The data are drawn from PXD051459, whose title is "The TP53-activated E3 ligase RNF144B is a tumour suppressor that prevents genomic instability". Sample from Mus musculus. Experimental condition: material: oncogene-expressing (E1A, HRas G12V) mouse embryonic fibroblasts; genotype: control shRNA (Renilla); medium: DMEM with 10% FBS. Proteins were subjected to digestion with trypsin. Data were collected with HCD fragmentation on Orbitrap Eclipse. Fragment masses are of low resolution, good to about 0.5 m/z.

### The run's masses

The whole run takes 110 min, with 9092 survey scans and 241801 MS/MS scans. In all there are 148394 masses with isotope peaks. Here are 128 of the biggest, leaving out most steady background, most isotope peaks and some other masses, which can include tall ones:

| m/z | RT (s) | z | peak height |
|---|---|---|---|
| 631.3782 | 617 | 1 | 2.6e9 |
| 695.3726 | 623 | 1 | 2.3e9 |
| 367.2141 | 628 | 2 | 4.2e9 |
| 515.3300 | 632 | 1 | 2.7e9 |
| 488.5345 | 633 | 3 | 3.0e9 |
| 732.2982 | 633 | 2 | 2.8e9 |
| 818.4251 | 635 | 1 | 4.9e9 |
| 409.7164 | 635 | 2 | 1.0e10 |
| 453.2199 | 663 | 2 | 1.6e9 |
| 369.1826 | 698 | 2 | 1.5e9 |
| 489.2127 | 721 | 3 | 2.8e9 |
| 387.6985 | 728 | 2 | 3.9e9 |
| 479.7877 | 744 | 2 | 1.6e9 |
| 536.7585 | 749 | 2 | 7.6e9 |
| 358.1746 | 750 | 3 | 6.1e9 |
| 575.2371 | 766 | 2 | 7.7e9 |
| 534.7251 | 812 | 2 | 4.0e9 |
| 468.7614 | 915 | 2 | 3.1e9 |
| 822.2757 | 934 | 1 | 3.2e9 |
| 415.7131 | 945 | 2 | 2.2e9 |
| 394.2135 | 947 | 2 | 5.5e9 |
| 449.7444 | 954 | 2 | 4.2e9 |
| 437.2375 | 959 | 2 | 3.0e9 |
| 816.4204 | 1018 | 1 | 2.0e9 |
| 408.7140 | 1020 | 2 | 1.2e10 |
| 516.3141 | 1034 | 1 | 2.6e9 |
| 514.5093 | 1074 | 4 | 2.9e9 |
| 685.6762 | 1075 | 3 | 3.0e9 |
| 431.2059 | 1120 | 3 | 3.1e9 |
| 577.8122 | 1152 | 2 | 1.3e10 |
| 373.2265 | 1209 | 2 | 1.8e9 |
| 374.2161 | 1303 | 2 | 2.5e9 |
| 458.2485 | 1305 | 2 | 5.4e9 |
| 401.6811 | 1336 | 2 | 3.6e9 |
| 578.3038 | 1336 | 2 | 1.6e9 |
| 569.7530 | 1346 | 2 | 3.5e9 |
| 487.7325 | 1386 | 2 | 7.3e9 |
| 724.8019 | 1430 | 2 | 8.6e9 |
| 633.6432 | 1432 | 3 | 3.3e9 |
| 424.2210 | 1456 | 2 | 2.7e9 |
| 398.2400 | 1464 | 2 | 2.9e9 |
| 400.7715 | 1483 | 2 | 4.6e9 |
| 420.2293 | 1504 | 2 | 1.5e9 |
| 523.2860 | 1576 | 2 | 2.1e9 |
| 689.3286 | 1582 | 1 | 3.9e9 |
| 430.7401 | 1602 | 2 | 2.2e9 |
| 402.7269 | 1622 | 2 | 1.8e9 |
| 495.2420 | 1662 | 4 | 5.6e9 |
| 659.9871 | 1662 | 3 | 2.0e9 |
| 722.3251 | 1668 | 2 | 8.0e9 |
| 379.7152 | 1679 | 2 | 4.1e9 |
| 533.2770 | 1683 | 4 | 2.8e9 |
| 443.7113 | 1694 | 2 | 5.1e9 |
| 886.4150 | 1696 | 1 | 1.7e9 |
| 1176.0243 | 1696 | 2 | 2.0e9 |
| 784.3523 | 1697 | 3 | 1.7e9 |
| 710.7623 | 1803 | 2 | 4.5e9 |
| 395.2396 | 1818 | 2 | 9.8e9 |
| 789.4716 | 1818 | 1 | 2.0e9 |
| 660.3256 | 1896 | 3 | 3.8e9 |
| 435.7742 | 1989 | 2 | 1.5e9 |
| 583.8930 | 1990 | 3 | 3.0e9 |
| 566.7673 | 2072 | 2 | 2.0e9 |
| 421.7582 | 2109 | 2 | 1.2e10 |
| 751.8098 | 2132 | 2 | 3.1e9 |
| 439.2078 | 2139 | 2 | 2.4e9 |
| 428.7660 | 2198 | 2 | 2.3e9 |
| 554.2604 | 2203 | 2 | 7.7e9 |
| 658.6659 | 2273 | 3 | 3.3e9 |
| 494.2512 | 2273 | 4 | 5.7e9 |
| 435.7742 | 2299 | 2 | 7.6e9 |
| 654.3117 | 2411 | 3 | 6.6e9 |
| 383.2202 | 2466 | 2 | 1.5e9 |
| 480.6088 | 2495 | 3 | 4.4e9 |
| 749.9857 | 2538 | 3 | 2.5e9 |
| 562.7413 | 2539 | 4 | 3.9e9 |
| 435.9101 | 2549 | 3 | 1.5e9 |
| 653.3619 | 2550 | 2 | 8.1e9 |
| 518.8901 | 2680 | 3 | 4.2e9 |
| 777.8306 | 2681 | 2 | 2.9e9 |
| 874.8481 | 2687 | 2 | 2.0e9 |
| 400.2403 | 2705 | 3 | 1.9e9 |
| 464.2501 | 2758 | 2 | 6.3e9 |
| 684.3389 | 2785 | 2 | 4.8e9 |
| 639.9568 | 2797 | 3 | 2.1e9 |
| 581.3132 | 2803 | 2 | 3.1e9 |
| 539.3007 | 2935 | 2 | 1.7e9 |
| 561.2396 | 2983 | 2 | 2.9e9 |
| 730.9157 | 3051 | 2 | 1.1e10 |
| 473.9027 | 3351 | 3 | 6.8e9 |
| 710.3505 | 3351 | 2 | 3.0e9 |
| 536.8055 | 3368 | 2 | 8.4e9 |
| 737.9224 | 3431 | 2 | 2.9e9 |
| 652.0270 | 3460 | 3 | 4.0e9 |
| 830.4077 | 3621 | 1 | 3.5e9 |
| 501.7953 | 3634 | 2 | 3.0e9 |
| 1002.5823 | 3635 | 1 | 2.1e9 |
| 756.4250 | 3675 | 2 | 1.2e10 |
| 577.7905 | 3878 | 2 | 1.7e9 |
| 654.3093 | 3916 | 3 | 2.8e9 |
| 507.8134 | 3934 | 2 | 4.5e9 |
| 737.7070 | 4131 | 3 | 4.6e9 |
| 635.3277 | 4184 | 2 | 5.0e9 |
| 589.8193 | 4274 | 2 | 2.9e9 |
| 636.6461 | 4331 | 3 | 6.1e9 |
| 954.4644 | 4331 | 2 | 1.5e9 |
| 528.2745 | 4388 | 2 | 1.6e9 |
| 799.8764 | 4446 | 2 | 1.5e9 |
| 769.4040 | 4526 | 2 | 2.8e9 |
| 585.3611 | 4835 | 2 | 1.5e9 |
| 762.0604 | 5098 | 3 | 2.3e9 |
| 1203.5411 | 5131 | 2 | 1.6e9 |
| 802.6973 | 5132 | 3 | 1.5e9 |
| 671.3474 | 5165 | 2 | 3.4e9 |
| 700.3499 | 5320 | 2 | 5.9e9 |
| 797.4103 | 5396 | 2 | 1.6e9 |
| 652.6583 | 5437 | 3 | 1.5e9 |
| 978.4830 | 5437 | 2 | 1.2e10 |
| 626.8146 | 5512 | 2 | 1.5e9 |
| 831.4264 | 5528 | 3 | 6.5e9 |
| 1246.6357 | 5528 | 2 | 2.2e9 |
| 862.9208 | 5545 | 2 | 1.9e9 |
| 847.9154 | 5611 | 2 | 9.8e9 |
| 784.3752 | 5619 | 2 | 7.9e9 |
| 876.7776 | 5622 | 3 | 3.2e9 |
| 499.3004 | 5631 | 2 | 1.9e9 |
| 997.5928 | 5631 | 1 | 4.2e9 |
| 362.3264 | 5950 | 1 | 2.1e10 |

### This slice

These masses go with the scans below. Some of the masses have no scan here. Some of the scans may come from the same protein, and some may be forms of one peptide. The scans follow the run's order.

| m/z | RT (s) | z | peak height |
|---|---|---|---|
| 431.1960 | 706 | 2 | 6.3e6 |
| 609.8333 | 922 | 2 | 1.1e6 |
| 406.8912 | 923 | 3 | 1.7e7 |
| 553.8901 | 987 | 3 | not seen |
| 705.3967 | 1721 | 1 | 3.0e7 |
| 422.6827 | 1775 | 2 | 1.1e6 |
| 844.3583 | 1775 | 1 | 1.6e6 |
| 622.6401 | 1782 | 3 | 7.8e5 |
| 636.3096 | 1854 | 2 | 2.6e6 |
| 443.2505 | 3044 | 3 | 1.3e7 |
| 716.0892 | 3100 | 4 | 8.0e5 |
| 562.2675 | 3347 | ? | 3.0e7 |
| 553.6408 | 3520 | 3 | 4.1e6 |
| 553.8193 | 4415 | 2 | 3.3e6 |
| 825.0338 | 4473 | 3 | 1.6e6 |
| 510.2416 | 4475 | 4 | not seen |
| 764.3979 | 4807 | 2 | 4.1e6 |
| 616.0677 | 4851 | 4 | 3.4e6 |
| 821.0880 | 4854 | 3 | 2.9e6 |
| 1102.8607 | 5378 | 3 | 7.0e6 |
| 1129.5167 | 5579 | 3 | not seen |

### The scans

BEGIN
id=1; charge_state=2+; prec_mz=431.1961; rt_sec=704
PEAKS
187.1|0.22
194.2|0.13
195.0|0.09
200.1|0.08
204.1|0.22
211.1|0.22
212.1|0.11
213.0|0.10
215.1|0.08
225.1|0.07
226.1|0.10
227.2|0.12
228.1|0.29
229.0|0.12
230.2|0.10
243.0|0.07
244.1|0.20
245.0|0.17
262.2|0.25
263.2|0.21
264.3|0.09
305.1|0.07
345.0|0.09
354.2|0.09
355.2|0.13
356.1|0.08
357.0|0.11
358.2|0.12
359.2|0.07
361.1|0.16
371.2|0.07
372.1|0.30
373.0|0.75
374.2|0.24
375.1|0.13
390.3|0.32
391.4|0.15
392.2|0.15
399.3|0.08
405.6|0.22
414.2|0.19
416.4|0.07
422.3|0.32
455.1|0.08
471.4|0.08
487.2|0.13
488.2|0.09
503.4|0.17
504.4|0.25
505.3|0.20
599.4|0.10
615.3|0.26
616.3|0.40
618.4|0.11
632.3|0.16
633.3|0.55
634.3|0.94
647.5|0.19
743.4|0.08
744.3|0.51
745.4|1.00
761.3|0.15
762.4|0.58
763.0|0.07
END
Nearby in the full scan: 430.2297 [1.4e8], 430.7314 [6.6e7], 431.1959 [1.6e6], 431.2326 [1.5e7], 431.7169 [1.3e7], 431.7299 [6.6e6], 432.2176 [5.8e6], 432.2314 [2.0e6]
Peak identities: [(204.1, "y2+"), (390.3, "y3+"), (504.4, "y4+"), (618.4, "y5+"), (244.1, "b2+"), (358.2, "b3+"), (372.1, "y3-H2O+"), (226.1, "b2-H2O+"), (227.2, "b2-NH3+"), (455.1, "b4-NH3+"), (422.3, "parent-H2O++")]
Best candidate: QDNNWGK (prob. 0.85); anything else (prob. 0.15)
Source protein: Galectin-3 (Lgals3, P16110)

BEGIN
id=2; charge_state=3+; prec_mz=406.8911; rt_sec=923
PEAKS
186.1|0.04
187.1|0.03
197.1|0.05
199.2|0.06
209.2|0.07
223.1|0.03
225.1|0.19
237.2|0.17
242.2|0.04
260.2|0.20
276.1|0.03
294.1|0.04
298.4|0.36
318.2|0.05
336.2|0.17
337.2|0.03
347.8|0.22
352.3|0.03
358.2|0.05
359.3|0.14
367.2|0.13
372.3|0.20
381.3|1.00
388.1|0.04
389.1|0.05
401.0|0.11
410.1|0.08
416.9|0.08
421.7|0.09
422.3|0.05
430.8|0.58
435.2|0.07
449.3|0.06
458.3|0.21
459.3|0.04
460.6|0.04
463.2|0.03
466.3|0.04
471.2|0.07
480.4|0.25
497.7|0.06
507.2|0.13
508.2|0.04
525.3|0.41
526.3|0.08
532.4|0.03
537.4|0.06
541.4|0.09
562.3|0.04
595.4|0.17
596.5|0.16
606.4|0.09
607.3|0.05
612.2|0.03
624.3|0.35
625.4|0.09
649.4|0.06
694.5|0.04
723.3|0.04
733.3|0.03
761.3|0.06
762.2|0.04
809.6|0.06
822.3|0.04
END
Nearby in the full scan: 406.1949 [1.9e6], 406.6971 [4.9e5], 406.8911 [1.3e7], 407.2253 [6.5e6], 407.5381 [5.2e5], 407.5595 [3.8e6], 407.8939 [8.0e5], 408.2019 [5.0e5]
Peak identities: [(260.2, "y2+"), (359.3, "y3+"), (458.3, "y4+"), (595.4, "y5+"), (298.4, "y5++"), (694.5, "y6+"), (347.8, "y6++"), (809.6, "y7+"), (541.4, "y10++"), (225.1, "b2+"), (410.1, "b4+"), (525.3, "b5+"), (624.3, "b6+"), (761.3, "b7+"), (381.3, "b7++"), (430.8, "b8++"), (480.4, "b9++"), (242.2, "y2-H2O+"), (507.2, "b5-H2O+"), (372.3, "b7-H2O++"), (421.7, "b8-H2O++"), (197.1, "a2+"), (401.0, "parent-H2O+++"), (459.3, "y4+ isotope"), (526.3, "b5+ isotope"), (625.4, "b6+ isotope"), (762.2, "b7+ isotope")]
Best candidate: HSGQDVHVVLK (prob. 0.99)
Source protein: NSFL1 cofactor p47 (Nsfl1c, Q9CZ44)

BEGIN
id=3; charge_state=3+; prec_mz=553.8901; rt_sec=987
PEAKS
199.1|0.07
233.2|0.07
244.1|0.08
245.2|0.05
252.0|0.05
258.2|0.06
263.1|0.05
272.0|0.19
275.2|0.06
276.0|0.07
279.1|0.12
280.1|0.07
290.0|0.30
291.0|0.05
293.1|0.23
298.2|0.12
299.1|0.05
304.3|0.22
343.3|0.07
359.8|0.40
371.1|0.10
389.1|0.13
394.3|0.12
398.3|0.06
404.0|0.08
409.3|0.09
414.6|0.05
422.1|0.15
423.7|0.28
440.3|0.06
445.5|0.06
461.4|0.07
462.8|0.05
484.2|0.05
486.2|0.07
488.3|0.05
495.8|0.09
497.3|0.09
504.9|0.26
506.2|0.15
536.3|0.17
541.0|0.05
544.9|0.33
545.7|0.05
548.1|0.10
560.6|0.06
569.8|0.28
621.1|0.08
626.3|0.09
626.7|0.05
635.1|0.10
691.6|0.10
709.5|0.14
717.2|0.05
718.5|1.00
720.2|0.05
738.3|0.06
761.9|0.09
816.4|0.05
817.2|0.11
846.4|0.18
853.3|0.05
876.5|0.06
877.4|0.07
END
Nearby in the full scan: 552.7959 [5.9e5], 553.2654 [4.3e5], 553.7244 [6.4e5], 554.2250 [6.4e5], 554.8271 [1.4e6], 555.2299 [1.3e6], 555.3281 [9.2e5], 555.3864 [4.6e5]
Peak identities: [(409.3, "y3+"), (738.3, "y6+"), (853.3, "y7+"), (495.8, "y8++"), (761.9, "y12++"), (298.2, "b2+"), (569.8, "b9++"), (626.3, "b10++"), (548.1, "parent-H2O+++")]
Best candidate: HC[+57.0215]QDEHDSEIMMK (prob. 0.99)
Source protein: E3 SUMO-protein ligase ZNF451 (Znf451, Q8C0P7)

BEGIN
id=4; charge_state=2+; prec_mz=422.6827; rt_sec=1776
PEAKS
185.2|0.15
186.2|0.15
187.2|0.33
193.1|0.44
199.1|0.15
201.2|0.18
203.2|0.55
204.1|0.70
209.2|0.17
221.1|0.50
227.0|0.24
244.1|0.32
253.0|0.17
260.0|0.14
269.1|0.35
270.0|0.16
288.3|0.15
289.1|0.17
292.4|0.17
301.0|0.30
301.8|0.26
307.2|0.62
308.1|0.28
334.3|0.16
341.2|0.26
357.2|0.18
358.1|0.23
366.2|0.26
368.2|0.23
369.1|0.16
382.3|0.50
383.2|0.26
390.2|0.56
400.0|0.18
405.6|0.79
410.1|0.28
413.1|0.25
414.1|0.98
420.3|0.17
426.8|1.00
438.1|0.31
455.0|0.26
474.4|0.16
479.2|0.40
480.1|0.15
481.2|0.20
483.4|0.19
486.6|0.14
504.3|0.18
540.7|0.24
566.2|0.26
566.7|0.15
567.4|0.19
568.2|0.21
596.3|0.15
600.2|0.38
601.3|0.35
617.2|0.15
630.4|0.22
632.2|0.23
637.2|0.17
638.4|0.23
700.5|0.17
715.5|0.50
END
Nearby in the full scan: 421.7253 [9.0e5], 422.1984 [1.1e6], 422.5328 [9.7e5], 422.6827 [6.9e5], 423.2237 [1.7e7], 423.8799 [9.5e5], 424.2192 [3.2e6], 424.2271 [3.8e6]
Compared with scan 1, the neutral mass is about 17.03 Da lighter. Shared peaks include that scan's y2+, y3+ and y4+. Shifted by that mass: scan 1's b2+ to 227.0, b3+ to 341.2.
Peak identities: [(204.1, "y2+"), (390.2, "y3+"), (504.3, "y4+"), (227.0, "b2+"), (341.2, "b3+"), (186.2, "y2-H2O+"), (209.2, "b2-H2O+"), (199.1, "a2+"), (414.1, "parent-H2O++")]
Best candidate: [-17.0265]-QDNNWGK (prob. 0.90)
Source protein: Galectin-3 (Lgals3, P16110)

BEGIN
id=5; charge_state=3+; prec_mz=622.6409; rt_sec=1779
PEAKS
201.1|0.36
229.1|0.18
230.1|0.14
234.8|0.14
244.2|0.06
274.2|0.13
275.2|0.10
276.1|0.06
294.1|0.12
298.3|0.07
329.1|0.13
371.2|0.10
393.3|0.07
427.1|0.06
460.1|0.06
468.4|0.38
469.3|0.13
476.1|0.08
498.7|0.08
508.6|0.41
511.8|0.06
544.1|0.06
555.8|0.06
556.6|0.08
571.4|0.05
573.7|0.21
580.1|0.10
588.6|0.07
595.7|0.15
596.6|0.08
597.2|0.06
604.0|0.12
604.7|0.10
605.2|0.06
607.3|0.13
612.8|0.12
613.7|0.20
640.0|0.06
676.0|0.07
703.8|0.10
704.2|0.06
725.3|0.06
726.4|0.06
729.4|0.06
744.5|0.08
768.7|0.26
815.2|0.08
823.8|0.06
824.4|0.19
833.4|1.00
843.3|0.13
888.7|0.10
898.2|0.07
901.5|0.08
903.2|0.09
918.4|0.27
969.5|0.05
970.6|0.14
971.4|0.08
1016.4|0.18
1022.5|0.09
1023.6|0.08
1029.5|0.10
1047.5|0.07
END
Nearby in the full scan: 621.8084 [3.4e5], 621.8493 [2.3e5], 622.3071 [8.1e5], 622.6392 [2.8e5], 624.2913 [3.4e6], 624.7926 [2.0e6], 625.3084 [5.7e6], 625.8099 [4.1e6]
Peak identities: [(274.2, "y2+"), (371.2, "y3+"), (468.4, "y4+"), (234.8, "y4++"), (725.3, "y6+"), (1022.5, "y9+"), (511.8, "y9++"), (703.8, "y12++"), (768.7, "y13++"), (833.4, "y14++"), (201.1, "b2+"), (744.5, "b6+"), (843.3, "b7+"), (888.7, "y15-H2O++"), (726.4, "b6-H2O+"), (469.3, "y4+ isotope"), (1023.6, "y9+ isotope")]
Best candidate: AEEEERVPAEEQPPVR at M+1 (prob. 0.90)
Source protein: Activating transcription factor 7-interacting protein 1 (Atf7ip, Q7TT18)

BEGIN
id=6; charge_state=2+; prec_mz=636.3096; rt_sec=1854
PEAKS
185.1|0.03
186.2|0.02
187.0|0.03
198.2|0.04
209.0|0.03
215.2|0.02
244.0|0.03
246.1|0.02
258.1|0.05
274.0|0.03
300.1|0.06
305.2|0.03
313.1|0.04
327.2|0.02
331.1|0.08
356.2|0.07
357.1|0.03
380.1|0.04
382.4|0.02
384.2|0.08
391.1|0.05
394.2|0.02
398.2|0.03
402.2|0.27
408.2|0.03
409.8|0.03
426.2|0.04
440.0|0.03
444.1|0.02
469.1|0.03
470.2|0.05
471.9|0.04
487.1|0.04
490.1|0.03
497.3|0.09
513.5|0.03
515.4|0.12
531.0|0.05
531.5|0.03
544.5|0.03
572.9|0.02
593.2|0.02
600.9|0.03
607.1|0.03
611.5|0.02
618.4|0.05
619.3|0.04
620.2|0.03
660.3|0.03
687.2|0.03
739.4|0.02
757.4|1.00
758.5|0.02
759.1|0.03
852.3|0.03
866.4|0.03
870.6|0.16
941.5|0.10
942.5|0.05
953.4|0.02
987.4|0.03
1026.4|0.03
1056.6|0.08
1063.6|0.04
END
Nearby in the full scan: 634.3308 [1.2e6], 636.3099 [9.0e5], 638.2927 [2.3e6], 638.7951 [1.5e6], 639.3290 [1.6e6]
Peak identities: [(305.2, "y3+"), (660.3, "y6+"), (757.4, "y7+"), (870.6, "y8+"), (941.5, "y9+"), (1056.6, "y10+"), (331.1, "b4+"), (515.4, "b6+"), (739.4, "y7-H2O+"), (198.2, "b3-H2O+"), (384.2, "b5-H2O+"), (497.3, "b6-H2O+"), (402.2, "b5+ or y4+"), (758.5, "y7+ isotope"), (942.5, "y9+ isotope")]
Best candidate: GSADALPEEPSAK (prob. 0.99)
Source protein: Ubiquitin carboxyl-terminal hydrolase 14 (Usp14, Q9JMA1)

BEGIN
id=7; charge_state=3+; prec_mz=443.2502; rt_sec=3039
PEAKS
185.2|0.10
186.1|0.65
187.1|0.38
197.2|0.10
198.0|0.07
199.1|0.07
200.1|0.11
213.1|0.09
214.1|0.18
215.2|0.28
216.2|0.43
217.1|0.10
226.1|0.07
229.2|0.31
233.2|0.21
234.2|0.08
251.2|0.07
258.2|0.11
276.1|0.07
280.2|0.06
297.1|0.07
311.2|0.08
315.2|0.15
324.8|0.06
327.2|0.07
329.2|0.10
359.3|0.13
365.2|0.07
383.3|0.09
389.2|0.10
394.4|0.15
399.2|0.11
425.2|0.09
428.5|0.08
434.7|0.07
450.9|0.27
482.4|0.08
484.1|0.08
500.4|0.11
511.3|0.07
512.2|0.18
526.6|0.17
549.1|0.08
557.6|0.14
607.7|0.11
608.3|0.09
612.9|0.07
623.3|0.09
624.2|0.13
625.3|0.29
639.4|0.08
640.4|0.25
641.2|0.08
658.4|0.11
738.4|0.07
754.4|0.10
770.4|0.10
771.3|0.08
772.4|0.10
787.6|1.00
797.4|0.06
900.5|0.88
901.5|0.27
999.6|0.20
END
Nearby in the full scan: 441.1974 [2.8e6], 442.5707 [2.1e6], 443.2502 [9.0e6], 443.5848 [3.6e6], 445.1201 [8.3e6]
Peak identities: [(276.1, "y2+"), (389.2, "y3+"), (640.4, "y5+"), (787.6, "y6+"), (394.4, "y6++"), (900.5, "y7+"), (450.9, "y7++"), (999.6, "y8+"), (500.4, "y8++"), (557.6, "y9++"), (215.2, "b2+"), (329.2, "b3+"), (770.4, "y6-NH3+"), (197.2, "b2-H2O+"), (311.2, "b3-H2O+"), (641.2, "y5+ isotope"), (901.5, "y7+ isotope")]
Best candidate: LTNVLFNHLEK (prob. 0.99)
Source protein: RNA polymerase II-associated protein 3 (Rpap3, Q9D706)

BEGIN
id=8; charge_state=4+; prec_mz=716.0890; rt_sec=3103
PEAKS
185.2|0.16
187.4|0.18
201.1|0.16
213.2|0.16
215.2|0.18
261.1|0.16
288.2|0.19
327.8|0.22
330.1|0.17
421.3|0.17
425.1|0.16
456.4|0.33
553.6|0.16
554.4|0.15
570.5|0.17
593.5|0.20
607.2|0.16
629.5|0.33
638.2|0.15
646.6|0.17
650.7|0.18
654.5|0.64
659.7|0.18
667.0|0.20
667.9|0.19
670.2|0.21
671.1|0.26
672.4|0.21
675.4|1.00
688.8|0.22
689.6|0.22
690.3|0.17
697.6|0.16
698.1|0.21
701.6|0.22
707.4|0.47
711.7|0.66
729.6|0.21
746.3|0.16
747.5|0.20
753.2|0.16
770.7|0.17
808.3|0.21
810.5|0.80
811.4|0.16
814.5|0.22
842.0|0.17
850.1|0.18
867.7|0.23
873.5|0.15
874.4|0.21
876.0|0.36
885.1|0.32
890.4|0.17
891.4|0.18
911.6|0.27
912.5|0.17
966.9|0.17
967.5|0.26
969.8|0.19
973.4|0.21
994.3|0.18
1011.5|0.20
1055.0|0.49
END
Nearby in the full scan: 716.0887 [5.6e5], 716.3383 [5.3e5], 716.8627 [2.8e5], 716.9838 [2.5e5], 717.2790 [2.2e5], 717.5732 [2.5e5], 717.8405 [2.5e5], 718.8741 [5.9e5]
Peak identities: [(288.2, "y2+"), (553.6, "y4+"), (654.5, "y5+"), (810.5, "y7+"), (911.6, "y8+"), (456.4, "y8++"), (261.1, "b2+"), (421.3, "b3+"), (593.5, "b5+"), (967.5, "b9+"), (885.1, "b17-H2O++"), (711.7, "parent-H2O++++"), (811.4, "y7+ isotope"), (912.5, "y8+ isotope")]
Best candidate: YPC[+57.0215]ATSDTANPHSPLSSYTGVTQHLR at M+1 (prob. 0.99)
Source protein: Rho guanine nucleotide exchange factor 5 (Arhgef5, E9Q7D5)

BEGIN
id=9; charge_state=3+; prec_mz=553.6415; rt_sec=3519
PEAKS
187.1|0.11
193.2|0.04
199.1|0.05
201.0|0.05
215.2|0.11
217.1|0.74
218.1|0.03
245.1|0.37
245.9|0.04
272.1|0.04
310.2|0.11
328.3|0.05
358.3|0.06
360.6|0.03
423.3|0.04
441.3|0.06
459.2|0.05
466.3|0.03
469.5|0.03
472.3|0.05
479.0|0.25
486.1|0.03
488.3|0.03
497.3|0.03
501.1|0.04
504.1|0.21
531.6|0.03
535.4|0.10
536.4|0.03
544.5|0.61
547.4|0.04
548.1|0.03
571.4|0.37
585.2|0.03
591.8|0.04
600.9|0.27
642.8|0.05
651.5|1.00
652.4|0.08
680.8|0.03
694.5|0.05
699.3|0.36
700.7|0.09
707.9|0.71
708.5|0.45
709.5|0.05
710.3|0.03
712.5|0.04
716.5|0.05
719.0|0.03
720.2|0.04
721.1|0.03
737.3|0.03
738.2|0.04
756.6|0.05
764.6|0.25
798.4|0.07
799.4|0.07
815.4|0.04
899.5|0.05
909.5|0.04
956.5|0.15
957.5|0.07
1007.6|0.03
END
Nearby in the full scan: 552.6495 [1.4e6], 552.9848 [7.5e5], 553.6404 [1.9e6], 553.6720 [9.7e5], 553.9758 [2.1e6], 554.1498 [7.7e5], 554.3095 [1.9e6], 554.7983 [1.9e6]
Peak identities: [(571.4, "y5+"), (699.3, "y6+"), (798.4, "y7+"), (899.5, "y8+"), (956.5, "y9+"), (479.0, "y9++"), (544.5, "y10++"), (600.9, "y11++"), (651.5, "y12++"), (707.9, "y13++"), (764.6, "y14++"), (245.1, "b2+"), (358.3, "b3+"), (459.2, "b4+"), (272.1, "y2-NH3+"), (535.4, "y10-H2O++"), (504.1, "y14-H2O+++"), (217.1, "a2+"), (957.5, "y9+ isotope")]
Best candidate: MLITIMGTVKPNANR (prob. 0.99)
Source protein: Galectin-3 (Lgals3, P16110)

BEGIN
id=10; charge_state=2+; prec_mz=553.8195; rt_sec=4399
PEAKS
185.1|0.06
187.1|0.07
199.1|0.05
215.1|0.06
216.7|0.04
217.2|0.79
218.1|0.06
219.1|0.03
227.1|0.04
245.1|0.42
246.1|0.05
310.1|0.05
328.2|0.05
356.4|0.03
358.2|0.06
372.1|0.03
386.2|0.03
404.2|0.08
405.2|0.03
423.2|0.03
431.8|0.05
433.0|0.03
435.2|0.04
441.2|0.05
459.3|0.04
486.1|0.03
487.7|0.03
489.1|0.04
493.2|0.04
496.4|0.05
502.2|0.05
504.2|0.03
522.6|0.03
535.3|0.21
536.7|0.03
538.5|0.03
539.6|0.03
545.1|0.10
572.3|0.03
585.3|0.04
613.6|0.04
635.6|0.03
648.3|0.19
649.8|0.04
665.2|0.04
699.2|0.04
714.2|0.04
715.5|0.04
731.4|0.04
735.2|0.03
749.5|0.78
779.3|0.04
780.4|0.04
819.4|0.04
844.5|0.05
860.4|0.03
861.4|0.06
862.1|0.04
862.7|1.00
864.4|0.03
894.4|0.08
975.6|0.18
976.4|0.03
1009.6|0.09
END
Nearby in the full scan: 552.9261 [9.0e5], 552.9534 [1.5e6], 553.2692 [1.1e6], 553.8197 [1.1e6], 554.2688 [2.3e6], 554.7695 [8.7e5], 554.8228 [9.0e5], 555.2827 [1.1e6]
Against scan 9, the neutral mass is about 552.28 Da lighter. The peaks in common include that scan's b2+, b3+ and b4+. Shifted by that mass: that scan's y7+ to 246.1 (y2+ here), y9+ to 404.2 (y4+ here).
Peak identities: [(246.1, "y2+"), (404.2, "y4+"), (535.3, "y5+"), (648.3, "y6+"), (749.5, "y7+"), (862.7, "y8+"), (975.6, "y9+"), (245.1, "b2+"), (358.2, "b3+"), (459.3, "b4+"), (572.3, "b5+"), (861.4, "b8+"), (386.2, "y4-H2O+"), (731.4, "y7-H2O+"), (844.5, "y8-H2O+"), (227.1, "b2-H2O+"), (441.2, "b4-H2O+"), (217.2, "a2+"), (545.1, "parent-H2O++"), (976.4, "y9+ isotope")]
Best candidate: MLITIMGTVK (prob. 0.99)
Source protein: Galectin-3 (Lgals3, P16110)

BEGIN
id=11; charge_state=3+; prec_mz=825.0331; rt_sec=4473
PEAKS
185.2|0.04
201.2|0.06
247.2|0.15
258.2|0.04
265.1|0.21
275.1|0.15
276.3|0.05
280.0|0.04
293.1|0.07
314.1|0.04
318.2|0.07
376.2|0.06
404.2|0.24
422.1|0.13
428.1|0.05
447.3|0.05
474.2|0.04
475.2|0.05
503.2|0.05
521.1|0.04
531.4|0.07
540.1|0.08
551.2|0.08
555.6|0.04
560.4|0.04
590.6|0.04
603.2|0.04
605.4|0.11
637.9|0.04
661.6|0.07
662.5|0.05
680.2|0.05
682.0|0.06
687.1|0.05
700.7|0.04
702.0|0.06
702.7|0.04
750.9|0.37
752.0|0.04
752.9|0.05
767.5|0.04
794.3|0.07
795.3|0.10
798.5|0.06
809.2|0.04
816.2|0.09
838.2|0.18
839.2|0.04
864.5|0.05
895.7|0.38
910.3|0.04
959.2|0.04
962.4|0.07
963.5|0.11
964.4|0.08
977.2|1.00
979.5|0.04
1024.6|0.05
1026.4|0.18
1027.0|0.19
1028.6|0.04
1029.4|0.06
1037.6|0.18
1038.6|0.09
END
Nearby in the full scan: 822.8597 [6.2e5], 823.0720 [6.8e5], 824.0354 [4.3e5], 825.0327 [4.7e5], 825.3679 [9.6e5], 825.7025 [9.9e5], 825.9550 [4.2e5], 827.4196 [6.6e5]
Peak identities: [(404.2, "y3+"), (551.2, "y4+"), (680.2, "y5+"), (864.5, "y7+"), (750.9, "y12++"), (794.3, "y13++"), (838.2, "y14++"), (895.7, "y15++"), (977.2, "y16++"), (293.1, "b2+"), (422.1, "b3+"), (521.1, "b4+"), (258.2, "y2-H2O+"), (275.1, "b2-H2O+"), (503.2, "b4-H2O+"), (265.1, "a2+"), (1026.4, "y17++ or b17-H2O++")]
Best candidate: EYEVYDSSPHLEC[+57.0215]LAEFQEK (prob. 0.99)
Source protein: Kinetochore protein Spc25 (Spc25, Q3UA16)

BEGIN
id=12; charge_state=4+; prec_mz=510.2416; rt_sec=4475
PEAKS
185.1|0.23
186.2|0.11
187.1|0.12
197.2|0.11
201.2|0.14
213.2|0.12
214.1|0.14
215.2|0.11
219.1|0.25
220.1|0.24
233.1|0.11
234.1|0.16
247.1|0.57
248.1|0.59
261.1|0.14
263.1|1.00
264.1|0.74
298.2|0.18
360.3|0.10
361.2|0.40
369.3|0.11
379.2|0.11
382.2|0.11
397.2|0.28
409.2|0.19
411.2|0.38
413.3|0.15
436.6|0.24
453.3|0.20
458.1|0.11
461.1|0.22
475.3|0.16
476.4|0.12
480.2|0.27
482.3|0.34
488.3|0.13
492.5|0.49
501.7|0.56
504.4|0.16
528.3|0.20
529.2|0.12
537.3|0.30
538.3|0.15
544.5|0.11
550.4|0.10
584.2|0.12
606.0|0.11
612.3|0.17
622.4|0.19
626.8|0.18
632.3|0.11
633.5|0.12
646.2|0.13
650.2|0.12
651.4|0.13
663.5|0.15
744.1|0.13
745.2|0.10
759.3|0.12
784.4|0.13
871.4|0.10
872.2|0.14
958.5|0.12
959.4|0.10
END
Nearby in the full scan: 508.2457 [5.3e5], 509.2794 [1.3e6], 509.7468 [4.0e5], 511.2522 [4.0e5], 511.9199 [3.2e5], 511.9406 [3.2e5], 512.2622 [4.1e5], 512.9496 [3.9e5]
Peak identities: [(413.3, "y3+"), (528.3, "y4+"), (871.4, "y7+"), (958.5, "y8+"), (488.3, "b3+"), (584.2, "b9++ or b4-H2O+")]
Best candidate: WWDNLN[+0.9840]HLSPFVDHEK (prob. 0.15); WWDN[+0.9840]LNHLSPFVDHEK (prob. 0.10); anything else (prob. 0.75)
The doubt is over which residue is modified.
Source protein: Isopentenyl-diphosphate Delta-isomerase 1 (Idi1, P58044), if the peptide is right

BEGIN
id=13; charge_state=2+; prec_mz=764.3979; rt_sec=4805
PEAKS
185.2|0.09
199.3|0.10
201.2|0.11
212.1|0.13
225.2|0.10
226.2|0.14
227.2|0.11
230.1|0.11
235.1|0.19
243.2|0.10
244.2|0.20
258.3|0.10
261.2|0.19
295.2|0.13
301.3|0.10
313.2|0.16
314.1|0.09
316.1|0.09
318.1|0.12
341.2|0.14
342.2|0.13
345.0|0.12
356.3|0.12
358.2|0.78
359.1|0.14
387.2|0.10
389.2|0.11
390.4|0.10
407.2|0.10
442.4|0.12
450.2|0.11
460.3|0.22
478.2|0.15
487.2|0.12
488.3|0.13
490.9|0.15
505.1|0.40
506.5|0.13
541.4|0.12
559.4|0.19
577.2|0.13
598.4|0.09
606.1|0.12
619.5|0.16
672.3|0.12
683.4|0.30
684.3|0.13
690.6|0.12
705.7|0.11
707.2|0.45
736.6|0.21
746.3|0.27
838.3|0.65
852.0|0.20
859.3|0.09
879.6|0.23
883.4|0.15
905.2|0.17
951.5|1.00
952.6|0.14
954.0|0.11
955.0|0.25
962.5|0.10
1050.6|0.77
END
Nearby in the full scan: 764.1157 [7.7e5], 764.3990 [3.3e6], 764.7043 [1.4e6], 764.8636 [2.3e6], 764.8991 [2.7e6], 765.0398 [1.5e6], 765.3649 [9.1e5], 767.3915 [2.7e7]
Peak identities: [(261.2, "y2+"), (358.2, "y3+"), (505.1, "y4+"), (707.2, "y6+"), (838.3, "y7+"), (951.5, "y8+"), (1050.6, "y9+"), (244.2, "b3+"), (478.2, "b5+"), (577.2, "b6+"), (243.2, "y2-H2O+"), (341.2, "y3-NH3+"), (488.3, "y4-NH3+"), (226.2, "b3-H2O+"), (313.2, "b4-H2O+"), (460.3, "b5-H2O+"), (672.3, "b7-H2O+"), (450.2, "a5+"), (359.1, "y3+ isotope"), (952.6, "y8+ isotope")]
Best candidate: AATSFVLMTTFPNK (prob. 0.99)
Source protein: NSFL1 cofactor p47 (Nsfl1c, Q9CZ44)

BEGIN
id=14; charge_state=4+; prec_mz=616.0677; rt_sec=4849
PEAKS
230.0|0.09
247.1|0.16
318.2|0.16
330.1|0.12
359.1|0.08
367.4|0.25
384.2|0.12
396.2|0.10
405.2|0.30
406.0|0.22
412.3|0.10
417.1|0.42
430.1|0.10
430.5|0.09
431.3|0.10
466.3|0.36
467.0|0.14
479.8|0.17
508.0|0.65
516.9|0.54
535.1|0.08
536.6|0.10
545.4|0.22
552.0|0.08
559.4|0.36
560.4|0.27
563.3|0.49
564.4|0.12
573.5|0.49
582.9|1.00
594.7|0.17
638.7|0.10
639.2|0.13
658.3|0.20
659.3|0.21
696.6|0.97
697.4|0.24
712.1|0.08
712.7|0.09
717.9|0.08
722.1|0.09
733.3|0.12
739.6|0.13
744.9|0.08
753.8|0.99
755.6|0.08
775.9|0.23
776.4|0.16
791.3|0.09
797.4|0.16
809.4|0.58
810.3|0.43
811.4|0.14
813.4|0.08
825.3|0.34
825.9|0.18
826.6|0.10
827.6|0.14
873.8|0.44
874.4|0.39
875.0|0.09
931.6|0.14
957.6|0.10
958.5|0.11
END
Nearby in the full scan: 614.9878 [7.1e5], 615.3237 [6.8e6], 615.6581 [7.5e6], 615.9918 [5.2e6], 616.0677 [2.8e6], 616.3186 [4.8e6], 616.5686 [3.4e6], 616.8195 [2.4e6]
Peak identities: [(247.1, "y2+"), (384.2, "y3+"), (712.1, "y6+"), (809.4, "y7+"), (412.3, "b4+"), (733.3, "b7+"), (367.4, "b7++"), (417.1, "b8++"), (931.6, "b9+"), (466.3, "b9++"), (516.9, "b10++"), (639.2, "b12++"), (696.6, "b13++"), (753.8, "b14++"), (573.5, "b11-H2O++")]
Best candidate: RAALPSHVVTMLDNFPTNLHPM (prob. 0.99)
Source protein: Citrate synthase, mitochondrial (Cs, Q9CZU6)

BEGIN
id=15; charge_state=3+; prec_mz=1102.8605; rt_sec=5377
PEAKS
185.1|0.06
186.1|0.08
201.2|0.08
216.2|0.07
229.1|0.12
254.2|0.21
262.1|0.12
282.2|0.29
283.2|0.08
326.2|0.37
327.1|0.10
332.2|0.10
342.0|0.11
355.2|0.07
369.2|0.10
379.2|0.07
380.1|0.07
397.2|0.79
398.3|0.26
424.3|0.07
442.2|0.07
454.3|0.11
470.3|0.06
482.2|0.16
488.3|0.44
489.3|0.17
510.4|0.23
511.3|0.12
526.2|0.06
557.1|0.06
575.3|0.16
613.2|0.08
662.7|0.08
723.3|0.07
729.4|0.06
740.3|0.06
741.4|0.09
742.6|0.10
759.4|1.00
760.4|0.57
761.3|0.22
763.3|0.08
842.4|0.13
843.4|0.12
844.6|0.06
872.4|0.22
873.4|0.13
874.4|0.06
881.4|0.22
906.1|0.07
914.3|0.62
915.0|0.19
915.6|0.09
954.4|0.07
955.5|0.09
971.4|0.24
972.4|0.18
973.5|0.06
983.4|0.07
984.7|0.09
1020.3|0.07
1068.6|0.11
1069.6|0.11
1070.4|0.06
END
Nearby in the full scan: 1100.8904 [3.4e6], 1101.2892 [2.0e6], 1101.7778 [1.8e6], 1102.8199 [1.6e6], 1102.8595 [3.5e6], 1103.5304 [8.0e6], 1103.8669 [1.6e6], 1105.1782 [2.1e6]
Peak identities: [(262.1, "y2+"), (488.3, "y4+"), (575.3, "y5+"), (759.4, "y7+"), (872.4, "y8+"), (914.3, "y17++"), (229.1, "b2+"), (326.2, "b3+"), (397.2, "b4+"), (510.4, "b5+"), (470.3, "y4-H2O+"), (741.4, "y7-H2O+"), (983.4, "y9-NH3+"), (1069.6, "y10-H2O+"), (379.2, "b4-H2O+"), (201.2, "a2+"), (398.3, "b4+ isotope"), (489.3, "y4+ isotope"), (760.4, "y7+ isotope"), (873.4, "y8+ isotope"), (1070.4, "y10-H2O+ isotope")]
Best candidate: DLPAIPGVTSPTSDEPPMQASQSQLPSSPEDK (prob. 0.90)
Source protein: Eukaryotic translation initiation factor 4E-binding protein 1 (Eif4ebp1, Q60876)

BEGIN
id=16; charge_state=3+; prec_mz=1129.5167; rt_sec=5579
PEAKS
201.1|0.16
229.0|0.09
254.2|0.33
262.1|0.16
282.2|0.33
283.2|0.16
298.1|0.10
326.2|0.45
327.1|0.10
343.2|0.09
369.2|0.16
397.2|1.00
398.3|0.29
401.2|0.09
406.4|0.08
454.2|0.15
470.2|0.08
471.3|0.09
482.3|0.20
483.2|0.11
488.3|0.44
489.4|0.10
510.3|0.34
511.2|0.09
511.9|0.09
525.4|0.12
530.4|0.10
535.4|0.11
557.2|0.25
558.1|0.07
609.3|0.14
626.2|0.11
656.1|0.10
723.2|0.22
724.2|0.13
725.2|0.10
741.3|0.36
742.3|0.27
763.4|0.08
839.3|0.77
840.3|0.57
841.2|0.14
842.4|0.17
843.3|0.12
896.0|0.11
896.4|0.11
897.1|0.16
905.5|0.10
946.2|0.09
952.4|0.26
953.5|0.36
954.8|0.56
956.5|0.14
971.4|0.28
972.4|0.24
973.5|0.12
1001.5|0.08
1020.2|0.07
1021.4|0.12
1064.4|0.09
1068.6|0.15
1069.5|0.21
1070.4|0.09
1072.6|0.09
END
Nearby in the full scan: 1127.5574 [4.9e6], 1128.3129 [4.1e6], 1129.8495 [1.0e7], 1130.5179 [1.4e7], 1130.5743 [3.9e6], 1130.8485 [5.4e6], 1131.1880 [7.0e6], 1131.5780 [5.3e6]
Against scan 15, the neutral mass is about 79.97 Da heavier. Recurring here: that scan's b2+, b3+, b4+, b5+, y2+ and y4+. Shifted by that mass: that scan's y7+ to 839.3, y8+ to 952.4.
Peak identities: [(262.1, "y2+"), (488.3, "y4+"), (742.3, "y6+"), (839.3, "y7+"), (952.4, "y8+"), (905.5, "y16++"), (229.0, "b2+"), (326.2, "b3+"), (397.2, "b4+"), (510.3, "b5+"), (763.4, "b8+"), (470.2, "y4-H2O+"), (557.2, "y5-H3PO4+"), (741.3, "y7-H3PO4+"), (1069.5, "y10-H3PO4+"), (201.1, "a2+"), (298.1, "a3+"), (482.3, "a5+"), (398.3, "b4+ isotope"), (489.4, "y4+ isotope"), (511.2, "b5+ isotope"), (558.1, "y5-H3PO4+ isotope"), (1070.4, "y10-H3PO4+ isotope")]
Best candidate: DLPAIPGVTSPTSDEPPMQASQSQLPSS[+79.9663]PEDK (prob. 0.85); anything else (prob. 0.15)
Source protein: Eukaryotic translation initiation factor 4E-binding protein 1 (Eif4ebp1, Q60876)

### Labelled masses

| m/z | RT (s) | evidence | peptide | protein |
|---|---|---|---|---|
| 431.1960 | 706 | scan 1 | QDNNWGK | Lgals3 |
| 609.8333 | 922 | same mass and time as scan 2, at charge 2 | HSGQDVHVVLK | Nsfl1c |
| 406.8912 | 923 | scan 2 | HSGQDVHVVLK | Nsfl1c |
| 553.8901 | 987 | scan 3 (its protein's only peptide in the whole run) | HC[+57.0215]QDEHDSEIMMK | Znf451 (rests on one peptide) |
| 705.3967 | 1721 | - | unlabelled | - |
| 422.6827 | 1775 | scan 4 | [-17.0265]-QDNNWGK | Lgals3 |
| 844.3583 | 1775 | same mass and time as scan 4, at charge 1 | [-17.0265]-QDNNWGK | Lgals3 |
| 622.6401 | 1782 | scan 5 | AEEEERVPAEEQPPVR at M+1 | Atf7ip |
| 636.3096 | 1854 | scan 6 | GSADALPEEPSAK | Usp14 |
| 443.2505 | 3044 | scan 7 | LTNVLFNHLEK | Rpap3 |
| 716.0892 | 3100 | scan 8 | YPC[+57.0215]ATSDTANPHSPLSSYTGVTQHLR at M+1 | Arhgef5 |
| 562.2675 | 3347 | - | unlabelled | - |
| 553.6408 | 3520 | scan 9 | MLITIMGTVKPNANR | Lgals3 |
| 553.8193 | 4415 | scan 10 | MLITIMGTVK | Lgals3 |
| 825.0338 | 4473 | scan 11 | EYEVYDSSPHLEC[+57.0215]LAEFQEK | Spc25 |
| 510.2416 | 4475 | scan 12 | WWDNLN[+0.9840]HLSPFVDHEK (only a guess) | Idi1, if the peptide is right |
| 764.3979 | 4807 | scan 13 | AATSFVLMTTFPNK | Nsfl1c |
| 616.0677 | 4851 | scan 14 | RAALPSHVVTMLDNFPTNLHPM | Cs |
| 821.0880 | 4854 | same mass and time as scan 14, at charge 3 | RAALPSHVVTMLDNFPTNLHPM | Cs |
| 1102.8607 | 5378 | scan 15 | DLPAIPGVTSPTSDEPPMQASQSQLPSSPEDK | Eif4ebp1 |
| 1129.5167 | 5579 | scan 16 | DLPAIPGVTSPTSDEPPMQASQSQLPSS[+79.9663]PEDK | Eif4ebp1 |

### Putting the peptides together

- Scans 1, 4, 9 and 10: 3 peptides of Galectin-3 (Lgals3, P16110). These scans cover residues 144-158 and 191-197 of its 264 residues.
- Scans 2 and 13: 2 peptides of NSFL1 cofactor p47 (Nsfl1c, Q9CZ44). These scans cover residues 175-185 and 333-346 of its 370 residues.